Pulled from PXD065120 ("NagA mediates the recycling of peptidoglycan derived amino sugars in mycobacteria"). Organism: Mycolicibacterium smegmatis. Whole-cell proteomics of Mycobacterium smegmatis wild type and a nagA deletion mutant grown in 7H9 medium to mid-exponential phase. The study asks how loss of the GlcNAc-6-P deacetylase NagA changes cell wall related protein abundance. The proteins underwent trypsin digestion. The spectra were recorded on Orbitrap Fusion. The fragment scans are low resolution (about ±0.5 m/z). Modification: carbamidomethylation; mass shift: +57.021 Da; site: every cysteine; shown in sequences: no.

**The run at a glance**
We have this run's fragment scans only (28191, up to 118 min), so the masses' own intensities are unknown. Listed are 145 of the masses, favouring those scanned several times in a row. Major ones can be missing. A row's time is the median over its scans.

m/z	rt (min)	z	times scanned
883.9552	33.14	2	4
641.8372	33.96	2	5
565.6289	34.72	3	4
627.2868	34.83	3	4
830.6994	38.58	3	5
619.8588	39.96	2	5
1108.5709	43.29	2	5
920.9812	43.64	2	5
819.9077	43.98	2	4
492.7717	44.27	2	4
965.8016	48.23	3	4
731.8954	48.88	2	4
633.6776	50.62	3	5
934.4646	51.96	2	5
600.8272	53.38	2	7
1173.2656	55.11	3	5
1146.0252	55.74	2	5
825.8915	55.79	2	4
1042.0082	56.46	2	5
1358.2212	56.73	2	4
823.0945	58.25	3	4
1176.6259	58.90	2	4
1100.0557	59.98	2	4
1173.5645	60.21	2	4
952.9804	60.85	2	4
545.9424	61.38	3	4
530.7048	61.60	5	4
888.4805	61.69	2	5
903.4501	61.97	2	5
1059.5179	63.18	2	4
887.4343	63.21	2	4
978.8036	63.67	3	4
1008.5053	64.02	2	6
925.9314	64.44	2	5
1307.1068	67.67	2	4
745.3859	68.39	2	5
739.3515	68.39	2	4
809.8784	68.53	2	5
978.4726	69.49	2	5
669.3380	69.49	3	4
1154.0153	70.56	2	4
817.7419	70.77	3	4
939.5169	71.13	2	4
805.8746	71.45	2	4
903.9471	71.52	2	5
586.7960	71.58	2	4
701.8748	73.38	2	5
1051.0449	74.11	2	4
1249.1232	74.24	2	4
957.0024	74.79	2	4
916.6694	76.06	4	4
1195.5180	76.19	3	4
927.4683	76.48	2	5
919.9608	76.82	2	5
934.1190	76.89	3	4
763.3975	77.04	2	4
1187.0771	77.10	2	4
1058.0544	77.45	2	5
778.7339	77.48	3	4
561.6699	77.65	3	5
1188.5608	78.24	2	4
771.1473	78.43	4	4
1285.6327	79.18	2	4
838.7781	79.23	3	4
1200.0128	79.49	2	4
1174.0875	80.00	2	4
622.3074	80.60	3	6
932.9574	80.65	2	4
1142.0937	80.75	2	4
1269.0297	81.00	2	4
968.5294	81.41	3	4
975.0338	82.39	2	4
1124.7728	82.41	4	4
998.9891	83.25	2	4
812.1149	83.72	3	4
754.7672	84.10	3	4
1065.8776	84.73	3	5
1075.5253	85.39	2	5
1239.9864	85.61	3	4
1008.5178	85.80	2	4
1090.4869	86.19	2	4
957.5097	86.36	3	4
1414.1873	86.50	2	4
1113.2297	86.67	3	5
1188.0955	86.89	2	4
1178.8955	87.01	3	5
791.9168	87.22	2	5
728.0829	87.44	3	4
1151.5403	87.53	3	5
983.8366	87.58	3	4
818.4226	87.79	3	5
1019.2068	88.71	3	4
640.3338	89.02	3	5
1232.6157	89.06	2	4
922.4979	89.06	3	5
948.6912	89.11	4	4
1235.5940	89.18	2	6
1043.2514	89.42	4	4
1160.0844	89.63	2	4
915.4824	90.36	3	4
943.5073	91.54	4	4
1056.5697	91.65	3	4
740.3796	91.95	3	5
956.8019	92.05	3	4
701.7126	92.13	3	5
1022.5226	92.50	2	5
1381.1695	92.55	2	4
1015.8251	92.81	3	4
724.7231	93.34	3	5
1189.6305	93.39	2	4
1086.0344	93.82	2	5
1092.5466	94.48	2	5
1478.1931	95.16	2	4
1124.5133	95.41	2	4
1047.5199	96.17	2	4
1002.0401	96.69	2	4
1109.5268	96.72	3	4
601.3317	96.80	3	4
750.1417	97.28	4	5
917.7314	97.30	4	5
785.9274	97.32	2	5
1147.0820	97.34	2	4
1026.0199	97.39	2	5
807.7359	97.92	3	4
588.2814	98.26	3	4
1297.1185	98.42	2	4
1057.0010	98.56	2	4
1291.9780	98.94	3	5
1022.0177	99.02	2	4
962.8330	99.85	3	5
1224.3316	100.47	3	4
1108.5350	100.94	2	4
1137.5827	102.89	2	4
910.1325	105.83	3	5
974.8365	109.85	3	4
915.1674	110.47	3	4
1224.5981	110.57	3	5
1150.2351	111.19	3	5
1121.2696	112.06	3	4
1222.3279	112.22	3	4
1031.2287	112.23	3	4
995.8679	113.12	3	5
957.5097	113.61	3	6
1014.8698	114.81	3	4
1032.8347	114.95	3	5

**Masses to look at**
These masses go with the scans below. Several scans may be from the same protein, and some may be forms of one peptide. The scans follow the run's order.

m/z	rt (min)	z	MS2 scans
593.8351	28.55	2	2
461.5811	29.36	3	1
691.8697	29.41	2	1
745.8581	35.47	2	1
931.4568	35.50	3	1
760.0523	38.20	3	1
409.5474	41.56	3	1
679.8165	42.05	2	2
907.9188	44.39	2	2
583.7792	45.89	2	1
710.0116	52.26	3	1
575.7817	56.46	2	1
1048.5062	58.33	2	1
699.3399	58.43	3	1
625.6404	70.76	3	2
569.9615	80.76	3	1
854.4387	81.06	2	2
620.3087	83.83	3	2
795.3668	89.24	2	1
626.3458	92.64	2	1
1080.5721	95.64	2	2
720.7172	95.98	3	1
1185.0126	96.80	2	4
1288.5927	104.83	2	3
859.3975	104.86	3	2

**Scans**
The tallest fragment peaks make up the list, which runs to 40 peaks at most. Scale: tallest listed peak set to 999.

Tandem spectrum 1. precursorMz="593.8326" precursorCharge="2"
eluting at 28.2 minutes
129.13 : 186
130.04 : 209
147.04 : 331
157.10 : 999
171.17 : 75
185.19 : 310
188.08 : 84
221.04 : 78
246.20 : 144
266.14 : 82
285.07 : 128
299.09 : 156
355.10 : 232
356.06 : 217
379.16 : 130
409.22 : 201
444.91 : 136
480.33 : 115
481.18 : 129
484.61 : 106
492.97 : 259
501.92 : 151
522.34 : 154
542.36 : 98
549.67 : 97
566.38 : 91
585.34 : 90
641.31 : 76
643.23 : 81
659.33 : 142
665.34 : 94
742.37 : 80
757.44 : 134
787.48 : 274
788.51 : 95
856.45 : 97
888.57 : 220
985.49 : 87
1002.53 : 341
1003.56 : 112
Fragment annotation:
y(1)-H2O 129.13
y(1)-NH3 130.04
y(1) 147.04
a(2) 157.10
b(2) 185.19
y(2) 246.20
b(3) 299.09
y(3) 409.22
y(8)++ 444.91
y(9)++ 501.92
y(4) 522.34
y(5)-H2O 641.31
y(5) 659.33
b(7) 665.34
y(7) 787.48
y(7) iso1 788.51
y(8) 888.57
y(9)-NH3 985.49
y(9) 1002.53
y(9) iso1 1003.56
Top candidate: ALNTGAHIYVK
Assignment confidence: 99%
Source protein: tryptophan synthase (MSMEI_3224, I7G1M3)

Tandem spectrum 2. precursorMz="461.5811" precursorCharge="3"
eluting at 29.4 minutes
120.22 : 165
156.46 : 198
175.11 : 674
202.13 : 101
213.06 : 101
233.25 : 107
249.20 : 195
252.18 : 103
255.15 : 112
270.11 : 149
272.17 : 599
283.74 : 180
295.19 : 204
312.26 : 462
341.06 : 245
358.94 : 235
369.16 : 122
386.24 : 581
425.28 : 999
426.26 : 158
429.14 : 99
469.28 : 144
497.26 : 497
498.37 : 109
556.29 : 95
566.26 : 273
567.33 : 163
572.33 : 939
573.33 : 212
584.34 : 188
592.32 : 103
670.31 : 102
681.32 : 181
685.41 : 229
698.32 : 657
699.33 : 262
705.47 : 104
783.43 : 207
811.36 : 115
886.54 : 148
Fragment annotation:
F immonium 120.22
y(1) 175.11
b(4)++ 249.20
b(2)-NH3 255.15
b(2) 272.17
b(5)-H2O++ 283.74
y(2)-NH3 295.19
y(2) 312.26
b(3) 369.16
y(3) 425.28
y(3) iso1 426.26
a(4) 469.28
b(4) 497.26
b(4) iso1 498.37
y(9)++ 556.29
b(5)-H2O 566.26
y(4) 572.33
y(4) iso1 573.33
b(5) 584.34
b(6)-NH3 681.32
y(5) 685.41
b(6) 698.32
b(6) iso1 699.33
b(7) 811.36
y(7) 886.54
Top candidate: RDPQSNLFLHR
Assignment confidence: 99%
Source protein: Glutamate--tRNA ligase (gltX, A0QUY7)

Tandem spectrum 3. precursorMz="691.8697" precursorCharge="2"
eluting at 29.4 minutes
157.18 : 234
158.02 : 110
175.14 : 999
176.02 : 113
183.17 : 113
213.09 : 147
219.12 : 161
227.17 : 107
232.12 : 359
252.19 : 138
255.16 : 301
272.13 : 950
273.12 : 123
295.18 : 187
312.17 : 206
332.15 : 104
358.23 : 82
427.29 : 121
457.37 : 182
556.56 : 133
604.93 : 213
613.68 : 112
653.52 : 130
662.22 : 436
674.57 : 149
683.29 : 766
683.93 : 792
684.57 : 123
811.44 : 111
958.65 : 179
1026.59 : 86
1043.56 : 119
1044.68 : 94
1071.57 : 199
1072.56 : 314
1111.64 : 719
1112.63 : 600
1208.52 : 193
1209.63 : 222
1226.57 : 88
The same neutral mass as scan 2, in a different charge state and at about the same time. The peaks in common include scan 2's b(2), b(7), y(1), y(2) and y(9)++.
Fragment annotation:
y(1)-H2O 157.18
y(1) 175.14
b(2)-NH3 255.16
b(2) 272.13
y(2)-NH3 295.18
y(2) 312.17
y(9)++ 556.56
b(10)++ or y(10)-H2O++ 604.93
p-H2O++ 683.29
b(7) 811.44
a(9) 1043.56
b(9) 1071.57
y(9) 1111.64
y(9) iso1 1112.63
y(10)-NH3 1209.63
y(10) 1226.57
Top candidate: RDPQSNLFLHR
Assignment confidence: 99%
Source protein: Glutamate--tRNA ligase (gltX, A0QUY7)

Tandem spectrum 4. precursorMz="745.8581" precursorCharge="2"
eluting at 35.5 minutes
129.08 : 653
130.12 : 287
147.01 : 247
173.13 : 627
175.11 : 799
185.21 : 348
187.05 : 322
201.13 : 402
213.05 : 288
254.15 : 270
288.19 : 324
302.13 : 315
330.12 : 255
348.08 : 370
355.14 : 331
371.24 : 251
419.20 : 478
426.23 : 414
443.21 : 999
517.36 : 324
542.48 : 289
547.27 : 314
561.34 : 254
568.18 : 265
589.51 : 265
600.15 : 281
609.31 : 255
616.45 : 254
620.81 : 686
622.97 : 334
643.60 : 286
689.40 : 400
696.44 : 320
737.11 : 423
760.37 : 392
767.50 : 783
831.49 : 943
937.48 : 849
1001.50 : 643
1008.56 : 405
Fragment annotation:
y(1) 175.11
b(4) 419.20
y(4) 443.21
y(5) 542.48
b(6) 547.27
y(6) 689.40
p-H2O++ 737.11
y(7) 760.37
y(8) 831.49
y(10) 1001.50
Top candidate: AAM(+15.99)EAGIAAM(+15.99)VPGNR
Assignment confidence: 99%
Source protein: Methionine aminopeptidase (map-1, I7FYA7)

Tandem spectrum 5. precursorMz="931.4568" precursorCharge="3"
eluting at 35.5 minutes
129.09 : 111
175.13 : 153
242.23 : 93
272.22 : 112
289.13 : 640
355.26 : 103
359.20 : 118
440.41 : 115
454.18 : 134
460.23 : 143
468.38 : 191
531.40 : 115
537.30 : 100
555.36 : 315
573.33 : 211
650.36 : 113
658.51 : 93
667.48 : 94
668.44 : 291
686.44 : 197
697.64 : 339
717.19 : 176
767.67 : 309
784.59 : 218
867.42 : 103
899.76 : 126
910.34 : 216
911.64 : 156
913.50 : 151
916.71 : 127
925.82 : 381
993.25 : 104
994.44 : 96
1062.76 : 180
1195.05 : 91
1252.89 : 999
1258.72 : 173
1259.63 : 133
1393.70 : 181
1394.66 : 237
Fragment annotation:
y(1) 175.13
b(3) 242.23
y(2)-NH3 272.22
y(2) 289.13
b(9)++ 440.41
b(14)++ 717.19
b(15)++ 767.67
y(21)+++ or y(14)++ 784.59
y(16)++ 899.76
p-H2O+++ 925.82
y(19)++ 1062.76
b(23)++ 1195.05
b(24)++ 1252.89
Top candidate: AAVAEARPLDETHATLAEAGEREDNR
Assignment confidence: 90%
Source protein: SUF system FeS assembly protein (MSMEI_3047, I7G8I2)

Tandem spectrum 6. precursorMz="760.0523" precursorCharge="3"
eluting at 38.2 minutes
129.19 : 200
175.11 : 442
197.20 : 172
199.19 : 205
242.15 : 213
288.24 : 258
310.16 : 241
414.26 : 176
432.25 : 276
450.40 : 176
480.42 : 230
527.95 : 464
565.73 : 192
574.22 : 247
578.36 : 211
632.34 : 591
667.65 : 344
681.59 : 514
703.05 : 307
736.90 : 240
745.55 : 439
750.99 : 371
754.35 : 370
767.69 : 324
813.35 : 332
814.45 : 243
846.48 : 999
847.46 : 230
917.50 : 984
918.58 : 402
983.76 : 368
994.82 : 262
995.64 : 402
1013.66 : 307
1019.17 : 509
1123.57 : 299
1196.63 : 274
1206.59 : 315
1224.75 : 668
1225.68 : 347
Compared with scan 5, this peptide measures about 514.21 Da lighter. Shared peaks include that scan's b(3), b(15)++ and y(1).
Fragment annotation:
y(1) 175.11
b(3) 242.15
y(4)-H2O or a(5) 414.26
y(4) 432.25
y(10)++ 527.95
y(11)++ 578.36
y(6) 632.34
b(13)++ 681.59
y(7) 745.55
p-H2O+++ 754.35
b(15)++ 767.69
y(8) 846.48
y(8) iso1 847.46
y(9) 917.50
y(9) iso1 918.58
y(18)++ 983.76
y(19)++ 1019.17
b(11) 1123.57
a(12) 1196.63
b(12) 1224.75
b(12) iso1 1225.68
Top candidate: AAVAEARPLDETHATLAEAGER
Assignment confidence: 99%
Source protein: SUF system FeS assembly protein (MSMEI_3047, I7G8I2)

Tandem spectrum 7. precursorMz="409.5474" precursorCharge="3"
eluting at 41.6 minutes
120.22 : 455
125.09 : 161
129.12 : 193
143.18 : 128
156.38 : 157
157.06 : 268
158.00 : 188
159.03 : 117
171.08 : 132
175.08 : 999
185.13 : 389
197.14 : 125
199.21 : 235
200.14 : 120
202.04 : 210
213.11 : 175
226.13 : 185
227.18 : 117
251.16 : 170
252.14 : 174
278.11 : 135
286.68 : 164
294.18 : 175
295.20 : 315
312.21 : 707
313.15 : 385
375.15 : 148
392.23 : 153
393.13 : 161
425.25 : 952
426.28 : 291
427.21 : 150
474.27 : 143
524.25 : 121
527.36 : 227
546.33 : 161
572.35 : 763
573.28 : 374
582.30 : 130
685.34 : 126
Relative to scan 2, the neutral mass is about 156.10 Da lighter. Recurring here: scan 2's y(1), y(2), y(3), y(4) and y(5). Moved by the same mass: scan 2's b(3) to 213.11 (b(2) here).
Fragment annotation:
F immonium 120.22
y(1) 175.08
a(2) 185.13
b(2) 213.11
y(4)++ 286.68
y(2)-H2O 294.18
y(2)-NH3 295.20
y(2) 312.21
y(3) 425.25
y(3) iso1 426.28
b(5)-H2O 524.25
y(4) 572.35
y(4) iso1 573.28
y(5) 685.34
Top candidate: DPQSNLFLHR
Assignment confidence: 99%
Source protein: Glutamate--tRNA ligase (gltX, A0QUY7)

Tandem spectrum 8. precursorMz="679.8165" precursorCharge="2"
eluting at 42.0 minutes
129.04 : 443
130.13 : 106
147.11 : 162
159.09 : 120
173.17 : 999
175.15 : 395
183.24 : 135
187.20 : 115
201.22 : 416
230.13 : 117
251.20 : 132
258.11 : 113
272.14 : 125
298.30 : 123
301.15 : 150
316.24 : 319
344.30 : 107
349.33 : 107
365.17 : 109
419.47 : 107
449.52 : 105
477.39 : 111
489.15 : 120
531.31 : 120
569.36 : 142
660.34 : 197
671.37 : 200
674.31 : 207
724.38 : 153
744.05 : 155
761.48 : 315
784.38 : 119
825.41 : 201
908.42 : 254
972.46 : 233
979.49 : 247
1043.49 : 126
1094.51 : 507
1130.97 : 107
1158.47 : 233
Fragment annotation:
a(2) 173.17
y(1) 175.15
b(2)-H2O 183.24
b(2) 201.22
b(3)-H2O 298.30
b(3) 316.24
y(3) 349.33
y(6) 724.38
y(7) 825.41
y(8) 972.46
y(9) 1043.49
y(10) 1158.47
Top candidate: TVDAFTEM(+15.99)VSSR
Assignment confidence: 99%
Source protein: SUF system FeS assembly protein (MSMEI_3047, I7G8I2)

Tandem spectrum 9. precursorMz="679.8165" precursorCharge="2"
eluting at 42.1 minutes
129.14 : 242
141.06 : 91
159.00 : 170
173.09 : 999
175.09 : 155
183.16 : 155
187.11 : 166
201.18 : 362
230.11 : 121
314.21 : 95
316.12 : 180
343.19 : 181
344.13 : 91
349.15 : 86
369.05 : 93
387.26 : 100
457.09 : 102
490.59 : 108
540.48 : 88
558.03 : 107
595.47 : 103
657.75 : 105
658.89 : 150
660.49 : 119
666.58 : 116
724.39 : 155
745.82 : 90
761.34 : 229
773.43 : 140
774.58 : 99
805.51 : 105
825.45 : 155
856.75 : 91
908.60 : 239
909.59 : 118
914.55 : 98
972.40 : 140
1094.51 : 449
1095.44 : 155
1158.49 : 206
Same precursor as scan 8 and at about the same time. Shared peaks include that scan's b(2), b(3), y(1), y(3), y(6), y(7), y(8) and y(10).
Fragment annotation:
a(2) 173.09
y(1) 175.09
b(2)-H2O 183.16
b(2) 201.18
b(3) 316.12
y(3) 349.15
b(4) 387.26
y(6) 724.39
y(7) 825.45
y(8) 972.40
y(10) 1158.49
Top candidate: TVDAFTEM(+15.99)VSSR
Assignment confidence: 99%
Source protein: SUF system FeS assembly protein (MSMEI_3047, I7G8I2)

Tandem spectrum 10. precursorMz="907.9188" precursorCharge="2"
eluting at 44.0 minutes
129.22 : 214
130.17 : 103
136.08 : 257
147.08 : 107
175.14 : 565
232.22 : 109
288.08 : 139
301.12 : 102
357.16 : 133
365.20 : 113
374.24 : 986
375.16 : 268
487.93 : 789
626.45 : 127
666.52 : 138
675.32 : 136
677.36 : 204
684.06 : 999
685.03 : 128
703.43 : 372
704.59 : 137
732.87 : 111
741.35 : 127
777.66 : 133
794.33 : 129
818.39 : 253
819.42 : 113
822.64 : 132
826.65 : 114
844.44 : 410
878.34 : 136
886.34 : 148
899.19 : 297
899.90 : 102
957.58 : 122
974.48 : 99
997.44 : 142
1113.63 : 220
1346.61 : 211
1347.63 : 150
Fragment annotation:
Y immonium 136.08
y(1) 175.14
y(3)-NH3 357.16
y(3) 374.24
y(3) iso1 375.16
y(8)++ 487.93
y(11)++ 684.06
y(6) 703.43
y(6) iso1 704.59
y(12)++ 741.35
y(7) 818.39
y(7) iso1 819.42
p-H2O++ 899.19
p-NH3++ 899.90
y(8)-NH3 957.58
y(8) 974.48
b(8) 997.44
Top candidate: LGYDNYDRDLTDAQR
Assignment confidence: 99%
Source protein: Glutamate--tRNA ligase (gltX, A0QUY7)

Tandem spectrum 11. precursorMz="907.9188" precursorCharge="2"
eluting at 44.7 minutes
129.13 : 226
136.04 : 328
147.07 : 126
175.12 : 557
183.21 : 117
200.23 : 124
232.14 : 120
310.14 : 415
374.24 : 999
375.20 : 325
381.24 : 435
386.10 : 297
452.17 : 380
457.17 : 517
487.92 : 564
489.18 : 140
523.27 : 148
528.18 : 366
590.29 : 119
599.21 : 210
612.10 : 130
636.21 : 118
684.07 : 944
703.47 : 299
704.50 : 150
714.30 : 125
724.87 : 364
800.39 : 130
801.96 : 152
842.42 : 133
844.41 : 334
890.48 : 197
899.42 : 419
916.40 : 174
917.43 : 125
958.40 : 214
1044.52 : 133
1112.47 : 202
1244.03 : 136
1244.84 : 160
The same precursor as scan 10. The peaks in common include that scan's y(1), y(3), y(6), y(8)++ and y(11)++.
Fragment annotation:
Y immonium 136.04
y(1) 175.12
y(3) 374.24
y(3) iso1 375.20
y(8)++ 487.92
y(4) 489.18
y(5) 590.29
y(11)++ 684.07
y(6) 703.47
y(6) iso1 704.50
y(7)-H2O 800.39
y(14)-H2O++ 842.42
b(9) 1112.47
Top candidate: LGYDNYDRDLTDAQR
Assignment confidence: 99%
Source protein: Glutamate--tRNA ligase (gltX, A0QUY7)

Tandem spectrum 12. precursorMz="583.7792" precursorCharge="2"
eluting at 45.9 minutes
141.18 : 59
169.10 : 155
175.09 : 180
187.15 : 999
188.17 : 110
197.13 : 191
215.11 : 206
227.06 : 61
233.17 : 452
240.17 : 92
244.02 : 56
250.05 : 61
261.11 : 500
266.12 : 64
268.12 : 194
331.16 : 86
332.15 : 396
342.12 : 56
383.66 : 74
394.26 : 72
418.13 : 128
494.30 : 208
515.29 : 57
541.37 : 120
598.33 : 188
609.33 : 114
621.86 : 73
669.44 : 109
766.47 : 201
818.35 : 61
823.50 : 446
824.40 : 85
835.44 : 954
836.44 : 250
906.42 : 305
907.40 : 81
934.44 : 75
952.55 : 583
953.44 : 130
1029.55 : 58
Fragment annotation:
y(1) 175.09
a(2) 233.17
b(2)-NH3 244.02
b(2) 261.11
b(3) 332.15
y(7)++ 418.13
y(4) 494.30
y(5) 609.33
y(7)-NH3 818.35
y(7) 835.44
y(7) iso1 836.44
y(8) 906.42
y(8) iso1 907.40
Top candidate: M(+15.99)LAPEDFTAR
Assignment confidence: 99%
Source protein: Glutamate--tRNA ligase (gltX, A0QUY7)

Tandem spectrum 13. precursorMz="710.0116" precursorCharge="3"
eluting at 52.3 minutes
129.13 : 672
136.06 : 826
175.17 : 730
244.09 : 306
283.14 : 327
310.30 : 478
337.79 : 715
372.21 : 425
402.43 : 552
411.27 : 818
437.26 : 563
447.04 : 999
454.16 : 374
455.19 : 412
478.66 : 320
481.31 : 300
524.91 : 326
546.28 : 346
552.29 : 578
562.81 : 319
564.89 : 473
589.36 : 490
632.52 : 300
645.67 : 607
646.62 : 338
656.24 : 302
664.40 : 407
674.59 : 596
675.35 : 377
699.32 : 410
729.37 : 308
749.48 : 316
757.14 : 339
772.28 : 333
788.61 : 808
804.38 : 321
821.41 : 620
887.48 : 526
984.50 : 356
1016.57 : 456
Fragment annotation:
y(1)-H2O 129.13
Y immonium 136.06
y(2) 310.30
b(5)++ 337.79
b(6)++ 411.27
y(3) 447.04
b(4) 546.28
y(6) 788.61
b(6) 821.41
y(7) 887.48
b(7) 984.50
y(8) 1016.57
Top candidate: M(+15.99)RLEQM(+15.99)YQEVILDHYK
Assignment confidence: 99%
Source protein: SUF system FeS assembly protein (MSMEI_3047, I7G8I2)

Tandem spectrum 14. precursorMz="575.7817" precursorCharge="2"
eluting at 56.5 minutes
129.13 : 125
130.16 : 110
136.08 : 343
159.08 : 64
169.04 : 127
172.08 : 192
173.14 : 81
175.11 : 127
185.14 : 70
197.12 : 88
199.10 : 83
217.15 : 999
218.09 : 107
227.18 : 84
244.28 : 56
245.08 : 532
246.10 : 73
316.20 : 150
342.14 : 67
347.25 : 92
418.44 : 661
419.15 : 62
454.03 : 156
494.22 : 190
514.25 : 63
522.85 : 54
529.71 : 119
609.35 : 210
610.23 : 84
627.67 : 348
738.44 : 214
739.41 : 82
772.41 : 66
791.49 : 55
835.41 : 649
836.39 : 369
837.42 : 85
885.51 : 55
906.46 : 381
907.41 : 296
Against scan 12, this peptide measures about 15.99 Da lighter. Shared peaks include scan 12's y(1), y(4), y(5), y(7), y(7)++ and y(8). Moved by the same mass: that scan's b(2) to 245.08, b(3) to 316.20.
Fragment annotation:
y(1) 175.11
a(2) 217.15
b(2)-H2O 227.18
b(2) 245.08
b(3) 316.20
y(3) 347.25
y(7)++ 418.44
y(8)++ 454.03
y(4) 494.22
a(5) 514.25
y(5) 609.35
y(5) iso1 610.23
y(6) 738.44
y(6) iso1 739.41
y(7) 835.41
y(7) iso1 836.39
y(8) 906.46
Top candidate: MLAPEDFTAR
Assignment confidence: 99%
Source protein: Glutamate--tRNA ligase (gltX, A0QUY7)

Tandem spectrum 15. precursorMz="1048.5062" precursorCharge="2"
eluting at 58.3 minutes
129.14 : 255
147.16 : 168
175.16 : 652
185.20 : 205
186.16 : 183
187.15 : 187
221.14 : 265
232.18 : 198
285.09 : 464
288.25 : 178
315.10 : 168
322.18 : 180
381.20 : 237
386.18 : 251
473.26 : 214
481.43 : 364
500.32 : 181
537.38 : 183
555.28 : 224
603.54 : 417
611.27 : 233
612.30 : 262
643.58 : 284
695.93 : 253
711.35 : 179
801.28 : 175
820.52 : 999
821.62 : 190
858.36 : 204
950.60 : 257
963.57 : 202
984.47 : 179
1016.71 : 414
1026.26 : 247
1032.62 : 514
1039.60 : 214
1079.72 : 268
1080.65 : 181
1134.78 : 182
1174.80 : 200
Fragment annotation:
y(1) 175.16
b(2) 285.09
y(2) 288.25
b(3) 386.18
y(5) 473.26
b(7)-NH3 801.28
y(8) 820.52
y(8) iso1 821.62
y(10) 1032.62
p-H2O++ 1039.60
Top candidate: M(+15.99)HTLGM(+15.99)DFVPDPIHAGGLR
Assignment confidence: 90%
Source protein: tryptophan synthase (MSMEI_3224, I7G1M3)

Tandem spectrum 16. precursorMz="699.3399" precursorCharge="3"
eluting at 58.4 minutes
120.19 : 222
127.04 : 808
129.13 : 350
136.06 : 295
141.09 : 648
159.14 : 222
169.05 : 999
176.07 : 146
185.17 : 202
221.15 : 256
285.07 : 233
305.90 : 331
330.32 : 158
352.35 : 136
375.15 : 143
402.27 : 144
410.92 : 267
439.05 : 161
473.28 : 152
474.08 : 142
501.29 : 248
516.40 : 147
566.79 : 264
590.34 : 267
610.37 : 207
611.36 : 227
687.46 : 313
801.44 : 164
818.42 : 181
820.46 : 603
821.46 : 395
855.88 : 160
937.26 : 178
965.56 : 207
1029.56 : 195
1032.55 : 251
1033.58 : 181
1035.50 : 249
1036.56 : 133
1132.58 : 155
The same neutral mass as scan 15, in a different charge state and at about the same time. Shared peaks include that scan's b(2), y(5), y(8) and y(10).
Fragment annotation:
F immonium 120.19
b(2) 285.07
y(6)++ 305.90
b(6)++ 352.35
y(4) 402.27
y(8)++ 410.92
y(5) 473.28
y(11)++ 566.79
y(6) 610.37
b(12)++ 687.46
b(7) 818.42
y(8) 820.46
y(8) iso1 821.46
y(16)++ 855.88
y(10) 1032.55
y(10) iso1 1033.58
Top candidate: M(+15.99)HTLGM(+15.99)DFVPDPIHAGGLR
Assignment confidence: 99%
Source protein: tryptophan synthase (MSMEI_3224, I7G1M3)

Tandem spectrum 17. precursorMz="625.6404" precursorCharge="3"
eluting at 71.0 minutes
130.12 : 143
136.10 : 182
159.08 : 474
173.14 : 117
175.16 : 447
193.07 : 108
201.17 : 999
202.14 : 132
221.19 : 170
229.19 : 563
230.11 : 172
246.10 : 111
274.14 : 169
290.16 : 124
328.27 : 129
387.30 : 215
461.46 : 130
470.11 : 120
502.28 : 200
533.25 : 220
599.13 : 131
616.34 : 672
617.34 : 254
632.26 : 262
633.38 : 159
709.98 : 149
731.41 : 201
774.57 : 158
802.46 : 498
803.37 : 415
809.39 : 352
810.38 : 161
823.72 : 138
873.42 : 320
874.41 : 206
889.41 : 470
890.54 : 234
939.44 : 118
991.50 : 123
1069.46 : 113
Fragment annotation:
b(2)++ 136.10
W immonium 159.08
y(1) 175.16
y(2) 274.14
y(3) 387.30
y(4) 502.28
y(5) 616.34
y(5) iso1 617.34
y(6) 802.46
b(7) 873.42
b(7) iso1 874.41
y(7) 889.41
y(7) iso1 890.54
Top candidate: LRM(+15.99)PDEDLSWNDLVR
Assignment confidence: 99%
Source protein: Glutamate--tRNA ligase (gltX, A0QUY7)

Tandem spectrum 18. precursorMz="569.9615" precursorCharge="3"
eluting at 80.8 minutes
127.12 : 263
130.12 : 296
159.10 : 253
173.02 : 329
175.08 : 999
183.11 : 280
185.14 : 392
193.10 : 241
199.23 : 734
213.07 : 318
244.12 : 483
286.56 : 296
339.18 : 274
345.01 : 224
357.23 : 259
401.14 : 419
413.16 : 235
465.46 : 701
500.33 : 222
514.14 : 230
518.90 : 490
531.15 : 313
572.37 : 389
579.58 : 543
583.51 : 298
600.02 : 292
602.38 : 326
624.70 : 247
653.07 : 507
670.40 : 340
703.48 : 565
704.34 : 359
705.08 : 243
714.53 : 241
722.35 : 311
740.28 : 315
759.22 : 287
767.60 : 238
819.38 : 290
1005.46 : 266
Fragment annotation:
a(2) 127.12
y(1) 175.08
b(4)-H2O 339.18
b(4) 357.23
b(13)++ 624.70
b(8) 703.48
y(6) 722.35
b(16)++ 767.60
y(7) 819.38
y(9) 1005.46
Top candidate: GPTTFAAGSVPDFAITR
Assignment confidence: 90%
Source protein: Glutamate--tRNA ligase (gltX, A0QUY7)

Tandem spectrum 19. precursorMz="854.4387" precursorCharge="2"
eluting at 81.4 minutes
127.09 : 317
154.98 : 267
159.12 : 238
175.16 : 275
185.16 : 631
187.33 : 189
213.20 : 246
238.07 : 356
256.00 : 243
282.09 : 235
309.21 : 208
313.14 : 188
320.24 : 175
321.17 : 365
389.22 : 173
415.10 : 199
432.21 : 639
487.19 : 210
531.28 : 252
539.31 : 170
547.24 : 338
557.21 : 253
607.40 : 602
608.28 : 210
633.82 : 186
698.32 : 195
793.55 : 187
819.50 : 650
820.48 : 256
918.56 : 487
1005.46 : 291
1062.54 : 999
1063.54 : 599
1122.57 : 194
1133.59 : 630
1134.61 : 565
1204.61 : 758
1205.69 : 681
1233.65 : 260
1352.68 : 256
Same neutral mass as scan 18, at another charge. Recurring here: that scan's y(1), y(7) and y(9).
Fragment annotation:
a(2) 127.09
b(2) 154.98
y(1) 175.16
b(3)-H2O 238.07
b(3) 256.00
y(3) 389.22
b(5)-NH3 487.19
a(6) 547.24
b(6)-H2O 557.21
y(5) 607.40
y(5) iso1 608.28
y(7) 819.50
y(7) iso1 820.48
y(8) 918.56
y(9) 1005.46
y(10) 1062.54
y(10) iso1 1063.54
y(11) 1133.59
y(11) iso1 1134.61
y(12) 1204.61
y(12) iso1 1205.69
Top candidate: GPTTFAAGSVPDFAITR
Assignment confidence: 99%
Source protein: Glutamate--tRNA ligase (gltX, A0QUY7)

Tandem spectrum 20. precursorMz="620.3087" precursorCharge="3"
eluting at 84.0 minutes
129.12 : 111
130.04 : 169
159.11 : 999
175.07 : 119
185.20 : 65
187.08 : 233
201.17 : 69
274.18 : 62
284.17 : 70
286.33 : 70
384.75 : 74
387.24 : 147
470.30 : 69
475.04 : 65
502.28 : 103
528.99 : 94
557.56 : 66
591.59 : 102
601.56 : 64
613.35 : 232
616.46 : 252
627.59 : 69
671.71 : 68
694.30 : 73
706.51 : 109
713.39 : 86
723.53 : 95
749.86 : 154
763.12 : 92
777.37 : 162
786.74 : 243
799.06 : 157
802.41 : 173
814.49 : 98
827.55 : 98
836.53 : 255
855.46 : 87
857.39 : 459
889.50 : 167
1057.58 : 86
Relative to scan 17, this peptide measures about 16.00 Da lighter. Shared peaks include that scan's y(1), y(2), y(3), y(4), y(5), y(6) and y(7). Moved by the same mass: that scan's b(7) to 857.39.
Fragment annotation:
W immonium 159.11
y(1) 175.07
b(3)++ 201.17
y(2) 274.18
y(3) 387.24
a(4) 470.30
y(4) 502.28
b(5) 613.35
y(5) 616.46
y(6) 802.41
b(7) 857.39
y(7) 889.50
b(9) 1057.58
Top candidate: LRMPDEDLSWNDLVR
Assignment confidence: 99%
Source protein: Glutamate--tRNA ligase (gltX, A0QUY7)

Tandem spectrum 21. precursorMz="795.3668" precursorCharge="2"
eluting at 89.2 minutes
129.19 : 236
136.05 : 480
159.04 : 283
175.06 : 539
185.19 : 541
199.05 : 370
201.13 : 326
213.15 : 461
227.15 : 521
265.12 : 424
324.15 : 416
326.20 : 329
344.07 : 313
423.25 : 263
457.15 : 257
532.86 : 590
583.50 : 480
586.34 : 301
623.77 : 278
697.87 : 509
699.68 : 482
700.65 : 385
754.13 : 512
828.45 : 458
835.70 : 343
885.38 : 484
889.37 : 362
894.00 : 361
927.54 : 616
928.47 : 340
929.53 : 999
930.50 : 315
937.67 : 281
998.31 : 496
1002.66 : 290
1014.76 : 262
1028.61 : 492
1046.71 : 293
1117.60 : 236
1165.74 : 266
Against scan 20, the neutral mass is about 269.19 Da lighter. The peaks in common include scan 20's y(1) and y(7). Shifted by that mass: that scan's b(5) to 344.07 (b(3) here).
Fragment annotation:
W immonium 159.04
y(1) 175.06
a(2) 201.13
b(3)-H2O 326.20
b(3) 344.07
y(10)++ 623.77
y(7) 889.37
y(8) 1002.66
y(9) 1117.60
Top candidate: MPDEDLSWNDLVR
Assignment confidence: 90%
Source protein: Glutamate--tRNA ligase (gltX, A0QUY7)

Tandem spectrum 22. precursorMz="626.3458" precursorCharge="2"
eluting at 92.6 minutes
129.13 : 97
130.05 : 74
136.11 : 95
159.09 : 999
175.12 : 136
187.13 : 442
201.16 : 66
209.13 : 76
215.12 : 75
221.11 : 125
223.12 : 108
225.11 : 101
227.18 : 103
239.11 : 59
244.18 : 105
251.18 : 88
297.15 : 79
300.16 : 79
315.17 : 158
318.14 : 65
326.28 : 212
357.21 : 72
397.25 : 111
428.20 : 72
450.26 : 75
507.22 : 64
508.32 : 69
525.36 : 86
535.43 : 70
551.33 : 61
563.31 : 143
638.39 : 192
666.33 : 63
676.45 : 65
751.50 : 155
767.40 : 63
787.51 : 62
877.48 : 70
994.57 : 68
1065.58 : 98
Fragment annotation:
W immonium 159.09
b(2) 187.13
b(4)-H2O 297.15
b(4) 315.17
y(3) 326.28
y(4) 397.25
y(5)-H2O 507.22
y(5)-NH3 508.32
y(5) 525.36
y(6) 638.39
y(7) 751.50
y(9) 994.57
y(10) 1065.58
Top candidate: SVAGWLLQAHLG
Assignment confidence: 99%
Source protein: Thiopurine S-methyltransferase (Tpmt) superfamily protein (MSMEG_2539, A0QVD8)

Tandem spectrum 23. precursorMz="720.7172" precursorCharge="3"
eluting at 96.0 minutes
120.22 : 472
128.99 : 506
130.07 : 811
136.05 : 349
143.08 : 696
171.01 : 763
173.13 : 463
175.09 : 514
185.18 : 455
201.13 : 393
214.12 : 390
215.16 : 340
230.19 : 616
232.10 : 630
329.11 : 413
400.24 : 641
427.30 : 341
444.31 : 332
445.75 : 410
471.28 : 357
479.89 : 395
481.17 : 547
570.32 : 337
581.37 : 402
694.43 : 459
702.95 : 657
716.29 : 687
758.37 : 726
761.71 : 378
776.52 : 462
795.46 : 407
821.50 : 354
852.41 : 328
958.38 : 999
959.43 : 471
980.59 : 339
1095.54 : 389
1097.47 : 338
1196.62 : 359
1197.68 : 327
Fragment annotation:
F immonium 120.22
a(2) 143.08
b(2) 171.01
y(1) 175.09
y(2)-H2O 214.12
y(2) 232.10
b(10)++ 427.30
b(7) 570.32
y(12)++ 702.95
y(7) 821.50
b(17)++ 852.41
y(9) 1097.47
Top candidate: VAVTGAAVSPPLFESM(+15.99)ELLGR
Assignment confidence: 90%
Source protein: Glutamate--tRNA ligase (gltX, A0QUY7)

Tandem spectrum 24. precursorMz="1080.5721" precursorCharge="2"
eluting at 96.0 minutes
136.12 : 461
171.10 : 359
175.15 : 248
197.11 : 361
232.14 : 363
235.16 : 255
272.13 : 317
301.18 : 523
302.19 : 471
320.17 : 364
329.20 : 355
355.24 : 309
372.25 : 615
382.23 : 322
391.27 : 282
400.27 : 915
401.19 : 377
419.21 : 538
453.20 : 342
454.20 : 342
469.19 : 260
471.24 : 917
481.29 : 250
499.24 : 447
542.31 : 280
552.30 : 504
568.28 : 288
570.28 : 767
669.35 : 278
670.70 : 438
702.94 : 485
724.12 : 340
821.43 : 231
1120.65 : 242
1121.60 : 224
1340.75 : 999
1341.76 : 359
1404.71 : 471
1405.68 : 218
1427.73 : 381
Same neutral mass as scan 23, at another charge and at about the same time. The peaks in common include scan 23's b(2), b(7), y(1), y(2), y(7) and y(12)++.
Fragment annotation:
b(2) 171.10
y(1) 175.15
y(2) 232.14
a(5) 400.27
a(6) 471.24
b(6)-H2O 481.29
b(6) 499.24
a(7) 542.31
b(7)-H2O 552.30
b(7) 570.28
b(8) 669.35
y(12)++ 702.94
y(7) 821.43
y(12) 1404.71
y(12) iso1 1405.68
Top candidate: VAVTGAAVSPPLFESM(+15.99)ELLGR
Assignment confidence: 90%
Source protein: Glutamate--tRNA ligase (gltX, A0QUY7)

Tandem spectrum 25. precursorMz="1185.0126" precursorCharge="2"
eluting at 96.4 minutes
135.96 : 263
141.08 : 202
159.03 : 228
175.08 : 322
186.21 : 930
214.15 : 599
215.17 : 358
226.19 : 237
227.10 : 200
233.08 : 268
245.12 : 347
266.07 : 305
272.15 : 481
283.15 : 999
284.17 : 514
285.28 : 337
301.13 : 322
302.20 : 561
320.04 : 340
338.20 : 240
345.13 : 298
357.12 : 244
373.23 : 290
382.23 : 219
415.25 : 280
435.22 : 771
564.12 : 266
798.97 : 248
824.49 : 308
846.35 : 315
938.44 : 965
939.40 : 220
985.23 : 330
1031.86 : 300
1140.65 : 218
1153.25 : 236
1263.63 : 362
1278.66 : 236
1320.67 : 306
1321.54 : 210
Fragment annotation:
Y immonium 135.96
y(1) 175.08
a(2) 272.15
y(2) 338.20
b(3) 357.12
y(3) 435.22
y(4) 564.12
y(6) 824.49
y(8) 938.44
y(8) iso1 939.40
y(11) 1263.63
y(12) 1320.67
y(12) iso1 1321.54
Top candidate: WLGM(+15.99)DWDEGPEVGGPYEPYR
Assignment confidence: 90%
Source protein: Glutamate--tRNA ligase (gltX, A0QUY7)

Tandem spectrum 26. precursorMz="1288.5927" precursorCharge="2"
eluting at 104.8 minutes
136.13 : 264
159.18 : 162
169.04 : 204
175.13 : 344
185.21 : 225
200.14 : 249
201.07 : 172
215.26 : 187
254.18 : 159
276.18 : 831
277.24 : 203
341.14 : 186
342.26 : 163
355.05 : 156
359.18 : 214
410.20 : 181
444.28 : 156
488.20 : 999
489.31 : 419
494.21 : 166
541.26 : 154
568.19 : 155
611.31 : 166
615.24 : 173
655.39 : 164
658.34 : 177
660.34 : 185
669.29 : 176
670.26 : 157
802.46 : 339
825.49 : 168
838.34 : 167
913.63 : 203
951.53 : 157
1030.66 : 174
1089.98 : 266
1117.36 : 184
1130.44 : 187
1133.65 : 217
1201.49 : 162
Fragment annotation:
y(1) 175.13
a(2) 185.21
y(2) 276.18
b(4)-H2O 410.20
y(4) 488.20
y(4) iso1 489.31
b(6)-H2O 568.19
b(7)-H2O 655.39
y(6) 660.34
y(8) 802.46
b(9)-H2O 825.49
y(10) 1030.66
Top candidate: DPNTTGSLGM(+15.99)AVSEAVEVAAGDPDTR
Assignment confidence: 60%
Source protein: tryptophan synthase (MSMEI_3224, I7G1M3), if the peptide is right

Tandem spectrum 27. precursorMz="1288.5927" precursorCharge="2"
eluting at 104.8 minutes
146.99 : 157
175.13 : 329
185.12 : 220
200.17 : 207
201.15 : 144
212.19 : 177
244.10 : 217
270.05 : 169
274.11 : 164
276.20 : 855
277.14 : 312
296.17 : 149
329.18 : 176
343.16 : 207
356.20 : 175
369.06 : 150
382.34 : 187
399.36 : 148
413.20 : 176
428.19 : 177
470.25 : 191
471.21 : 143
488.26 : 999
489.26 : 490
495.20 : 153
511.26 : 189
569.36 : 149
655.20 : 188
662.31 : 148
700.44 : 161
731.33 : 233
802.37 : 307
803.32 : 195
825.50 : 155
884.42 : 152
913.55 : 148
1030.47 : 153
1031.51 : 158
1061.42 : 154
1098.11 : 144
Fragment annotation:
y(1) 175.13
a(2) 185.12
y(2) 276.20
b(4) 428.19
y(4)-H2O 470.25
y(4) 488.26
b(5)-H2O 511.26
b(6)-NH3 569.36
b(7)-H2O 655.20
y(7) 731.33
y(8) 802.37
y(8) iso1 803.32
b(9)-H2O 825.50
y(9)-NH3 884.42
y(10) 1030.47
b(11) 1061.42
Top candidate: DPNTTGSLGM(+15.99)AVSEAVEVAAGDPDTR
Assignment confidence: 90%
Source protein: tryptophan synthase (MSMEI_3224, I7G1M3)

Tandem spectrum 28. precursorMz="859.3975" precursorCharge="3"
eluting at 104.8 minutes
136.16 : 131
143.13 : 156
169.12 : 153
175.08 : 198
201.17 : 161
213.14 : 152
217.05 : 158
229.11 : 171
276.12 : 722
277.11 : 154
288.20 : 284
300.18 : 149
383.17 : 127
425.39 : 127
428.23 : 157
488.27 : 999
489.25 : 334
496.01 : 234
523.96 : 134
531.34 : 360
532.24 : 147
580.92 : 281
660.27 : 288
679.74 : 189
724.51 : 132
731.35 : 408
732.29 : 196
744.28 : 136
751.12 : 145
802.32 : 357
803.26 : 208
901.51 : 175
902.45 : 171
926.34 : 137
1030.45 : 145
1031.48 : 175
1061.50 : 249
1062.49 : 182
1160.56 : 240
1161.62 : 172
Same neutral mass as scan 27, in a different charge state and at about the same time. Recurring here: scan 27's b(4), b(11), y(1), y(2), y(4), y(7), y(8) and y(10).
Fragment annotation:
y(1) 175.08
b(2) 213.14
y(2) 276.12
b(4) 428.23
y(4) 488.27
y(4) iso1 489.25
b(11)++ 531.34
b(12)++ 580.92
y(6) 660.27
b(15)++ 724.51
y(7) 731.35
y(7) iso1 732.29
y(8) 802.32
y(8) iso1 803.26
y(9) 901.51
y(10) 1030.45
b(11) 1061.50
b(11) iso1 1062.49
b(12) 1160.56
b(12) iso1 1161.62
Top candidate: DPNTTGSLGM(+15.99)AVSEAVEVAAGDPDTR
Assignment confidence: 90%
Source protein: tryptophan synthase (MSMEI_3224, I7G1M3)

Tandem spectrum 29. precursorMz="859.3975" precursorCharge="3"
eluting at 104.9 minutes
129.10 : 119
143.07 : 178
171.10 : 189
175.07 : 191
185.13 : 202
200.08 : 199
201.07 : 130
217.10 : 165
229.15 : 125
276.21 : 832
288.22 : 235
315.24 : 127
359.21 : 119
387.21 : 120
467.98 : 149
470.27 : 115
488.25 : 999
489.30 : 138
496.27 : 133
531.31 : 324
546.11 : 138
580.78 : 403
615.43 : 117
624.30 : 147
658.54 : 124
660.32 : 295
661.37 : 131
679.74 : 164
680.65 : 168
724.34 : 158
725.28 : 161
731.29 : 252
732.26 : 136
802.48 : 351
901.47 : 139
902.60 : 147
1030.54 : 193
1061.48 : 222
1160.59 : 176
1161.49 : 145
The same precursor as scan 28 and at about the same time. Shared peaks include scan 28's y(1), y(2), y(4), y(6), y(7), y(8), y(9) and y(10).
Fragment annotation:
y(1) 175.07
a(2) 185.13
y(2) 276.21
y(4)-H2O 470.27
y(4) 488.25
y(4) iso1 489.30
b(11)++ 531.31
b(12)++ 580.78
b(13)-H2O++ 615.43
b(13)++ 624.30
y(6) 660.32
y(6) iso1 661.37
b(15)++ 724.34
y(7) 731.29
y(7) iso1 732.26
y(8) 802.48
y(9) 901.47
y(10) 1030.54
b(11) 1061.48
b(12) 1160.59
b(12) iso1 1161.49
Top candidate: DPNTTGSLGM(+15.99)AVSEAVEVAAGDPDTR
Assignment confidence: 90%
Source protein: tryptophan synthase (MSMEI_3224, I7G1M3)

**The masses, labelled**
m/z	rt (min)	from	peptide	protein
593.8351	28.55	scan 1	ALNTGAHIYVK	tryptophan synthase (I7G1M3)
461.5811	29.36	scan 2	RDPQSNLFLHR	gltX
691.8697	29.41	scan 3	RDPQSNLFLHR	gltX
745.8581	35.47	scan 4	AAM(+15.99)EAGIAAM(+15.99)VPGNR	map-1
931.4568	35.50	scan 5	AAVAEARPLDETHATLAEAGEREDNR	SUF system FeS assembly protein (I7G8I2)
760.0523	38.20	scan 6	AAVAEARPLDETHATLAEAGER	SUF system FeS assembly protein (I7G8I2)
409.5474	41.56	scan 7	DPQSNLFLHR	gltX
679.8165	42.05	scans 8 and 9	TVDAFTEM(+15.99)VSSR	SUF system FeS assembly protein (I7G8I2)
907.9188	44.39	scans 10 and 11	LGYDNYDRDLTDAQR	gltX
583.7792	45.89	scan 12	M(+15.99)LAPEDFTAR	gltX
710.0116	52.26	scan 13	M(+15.99)RLEQM(+15.99)YQEVILDHYK	SUF system FeS assembly protein (I7G8I2)
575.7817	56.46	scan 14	MLAPEDFTAR	gltX
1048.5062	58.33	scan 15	M(+15.99)HTLGM(+15.99)DFVPDPIHAGGLR	tryptophan synthase (I7G1M3)
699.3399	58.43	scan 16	M(+15.99)HTLGM(+15.99)DFVPDPIHAGGLR	tryptophan synthase (I7G1M3)
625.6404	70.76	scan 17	LRM(+15.99)PDEDLSWNDLVR	gltX
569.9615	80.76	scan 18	GPTTFAAGSVPDFAITR	gltX
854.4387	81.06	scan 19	GPTTFAAGSVPDFAITR	gltX
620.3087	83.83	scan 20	LRMPDEDLSWNDLVR	gltX
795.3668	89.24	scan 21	MPDEDLSWNDLVR	gltX
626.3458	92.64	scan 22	SVAGWLLQAHLG	Thiopurine S-methyltransferase (Tpmt) superfamily protein (A0QVD8)
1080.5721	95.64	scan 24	VAVTGAAVSPPLFESM(+15.99)ELLGR	gltX
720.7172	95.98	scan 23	VAVTGAAVSPPLFESM(+15.99)ELLGR	gltX
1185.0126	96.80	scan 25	WLGM(+15.99)DWDEGPEVGGPYEPYR	gltX
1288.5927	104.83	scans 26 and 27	DPNTTGSLGM(+15.99)AVSEAVEVAAGDPDTR	tryptophan synthase (I7G1M3)
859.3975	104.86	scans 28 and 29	DPNTTGSLGM(+15.99)AVSEAVEVAAGDPDTR	tryptophan synthase (I7G1M3)

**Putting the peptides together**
- Scans 1, 15, 16, 27, 28 and 29: 3 peptides of tryptophan synthase (MSMEI_3224, I7G1M3). These scans cover residues 95-105, 203-228 and 326-344 of its 433 residues. Scan 26 may belong here too.
- Scans 2, 3, 7, 10, 11, 12, 14, 17, 18, 19, 20, 21, 23, 24 and 25: 9 peptides of Glutamate--tRNA ligase (gltX, A0QUY7). These scans cover residues 66-85, 129-143, 157-188, 260-270, 333-342 and 452-472 of its 486 residues.
- Scans 5, 6, 8, 9 and 13: 4 peptides of SUF system FeS assembly protein (MSMEI_3047, I7G8I2). These scans cover residues 1-16, 90-101 and 139-164 of its 164 residues.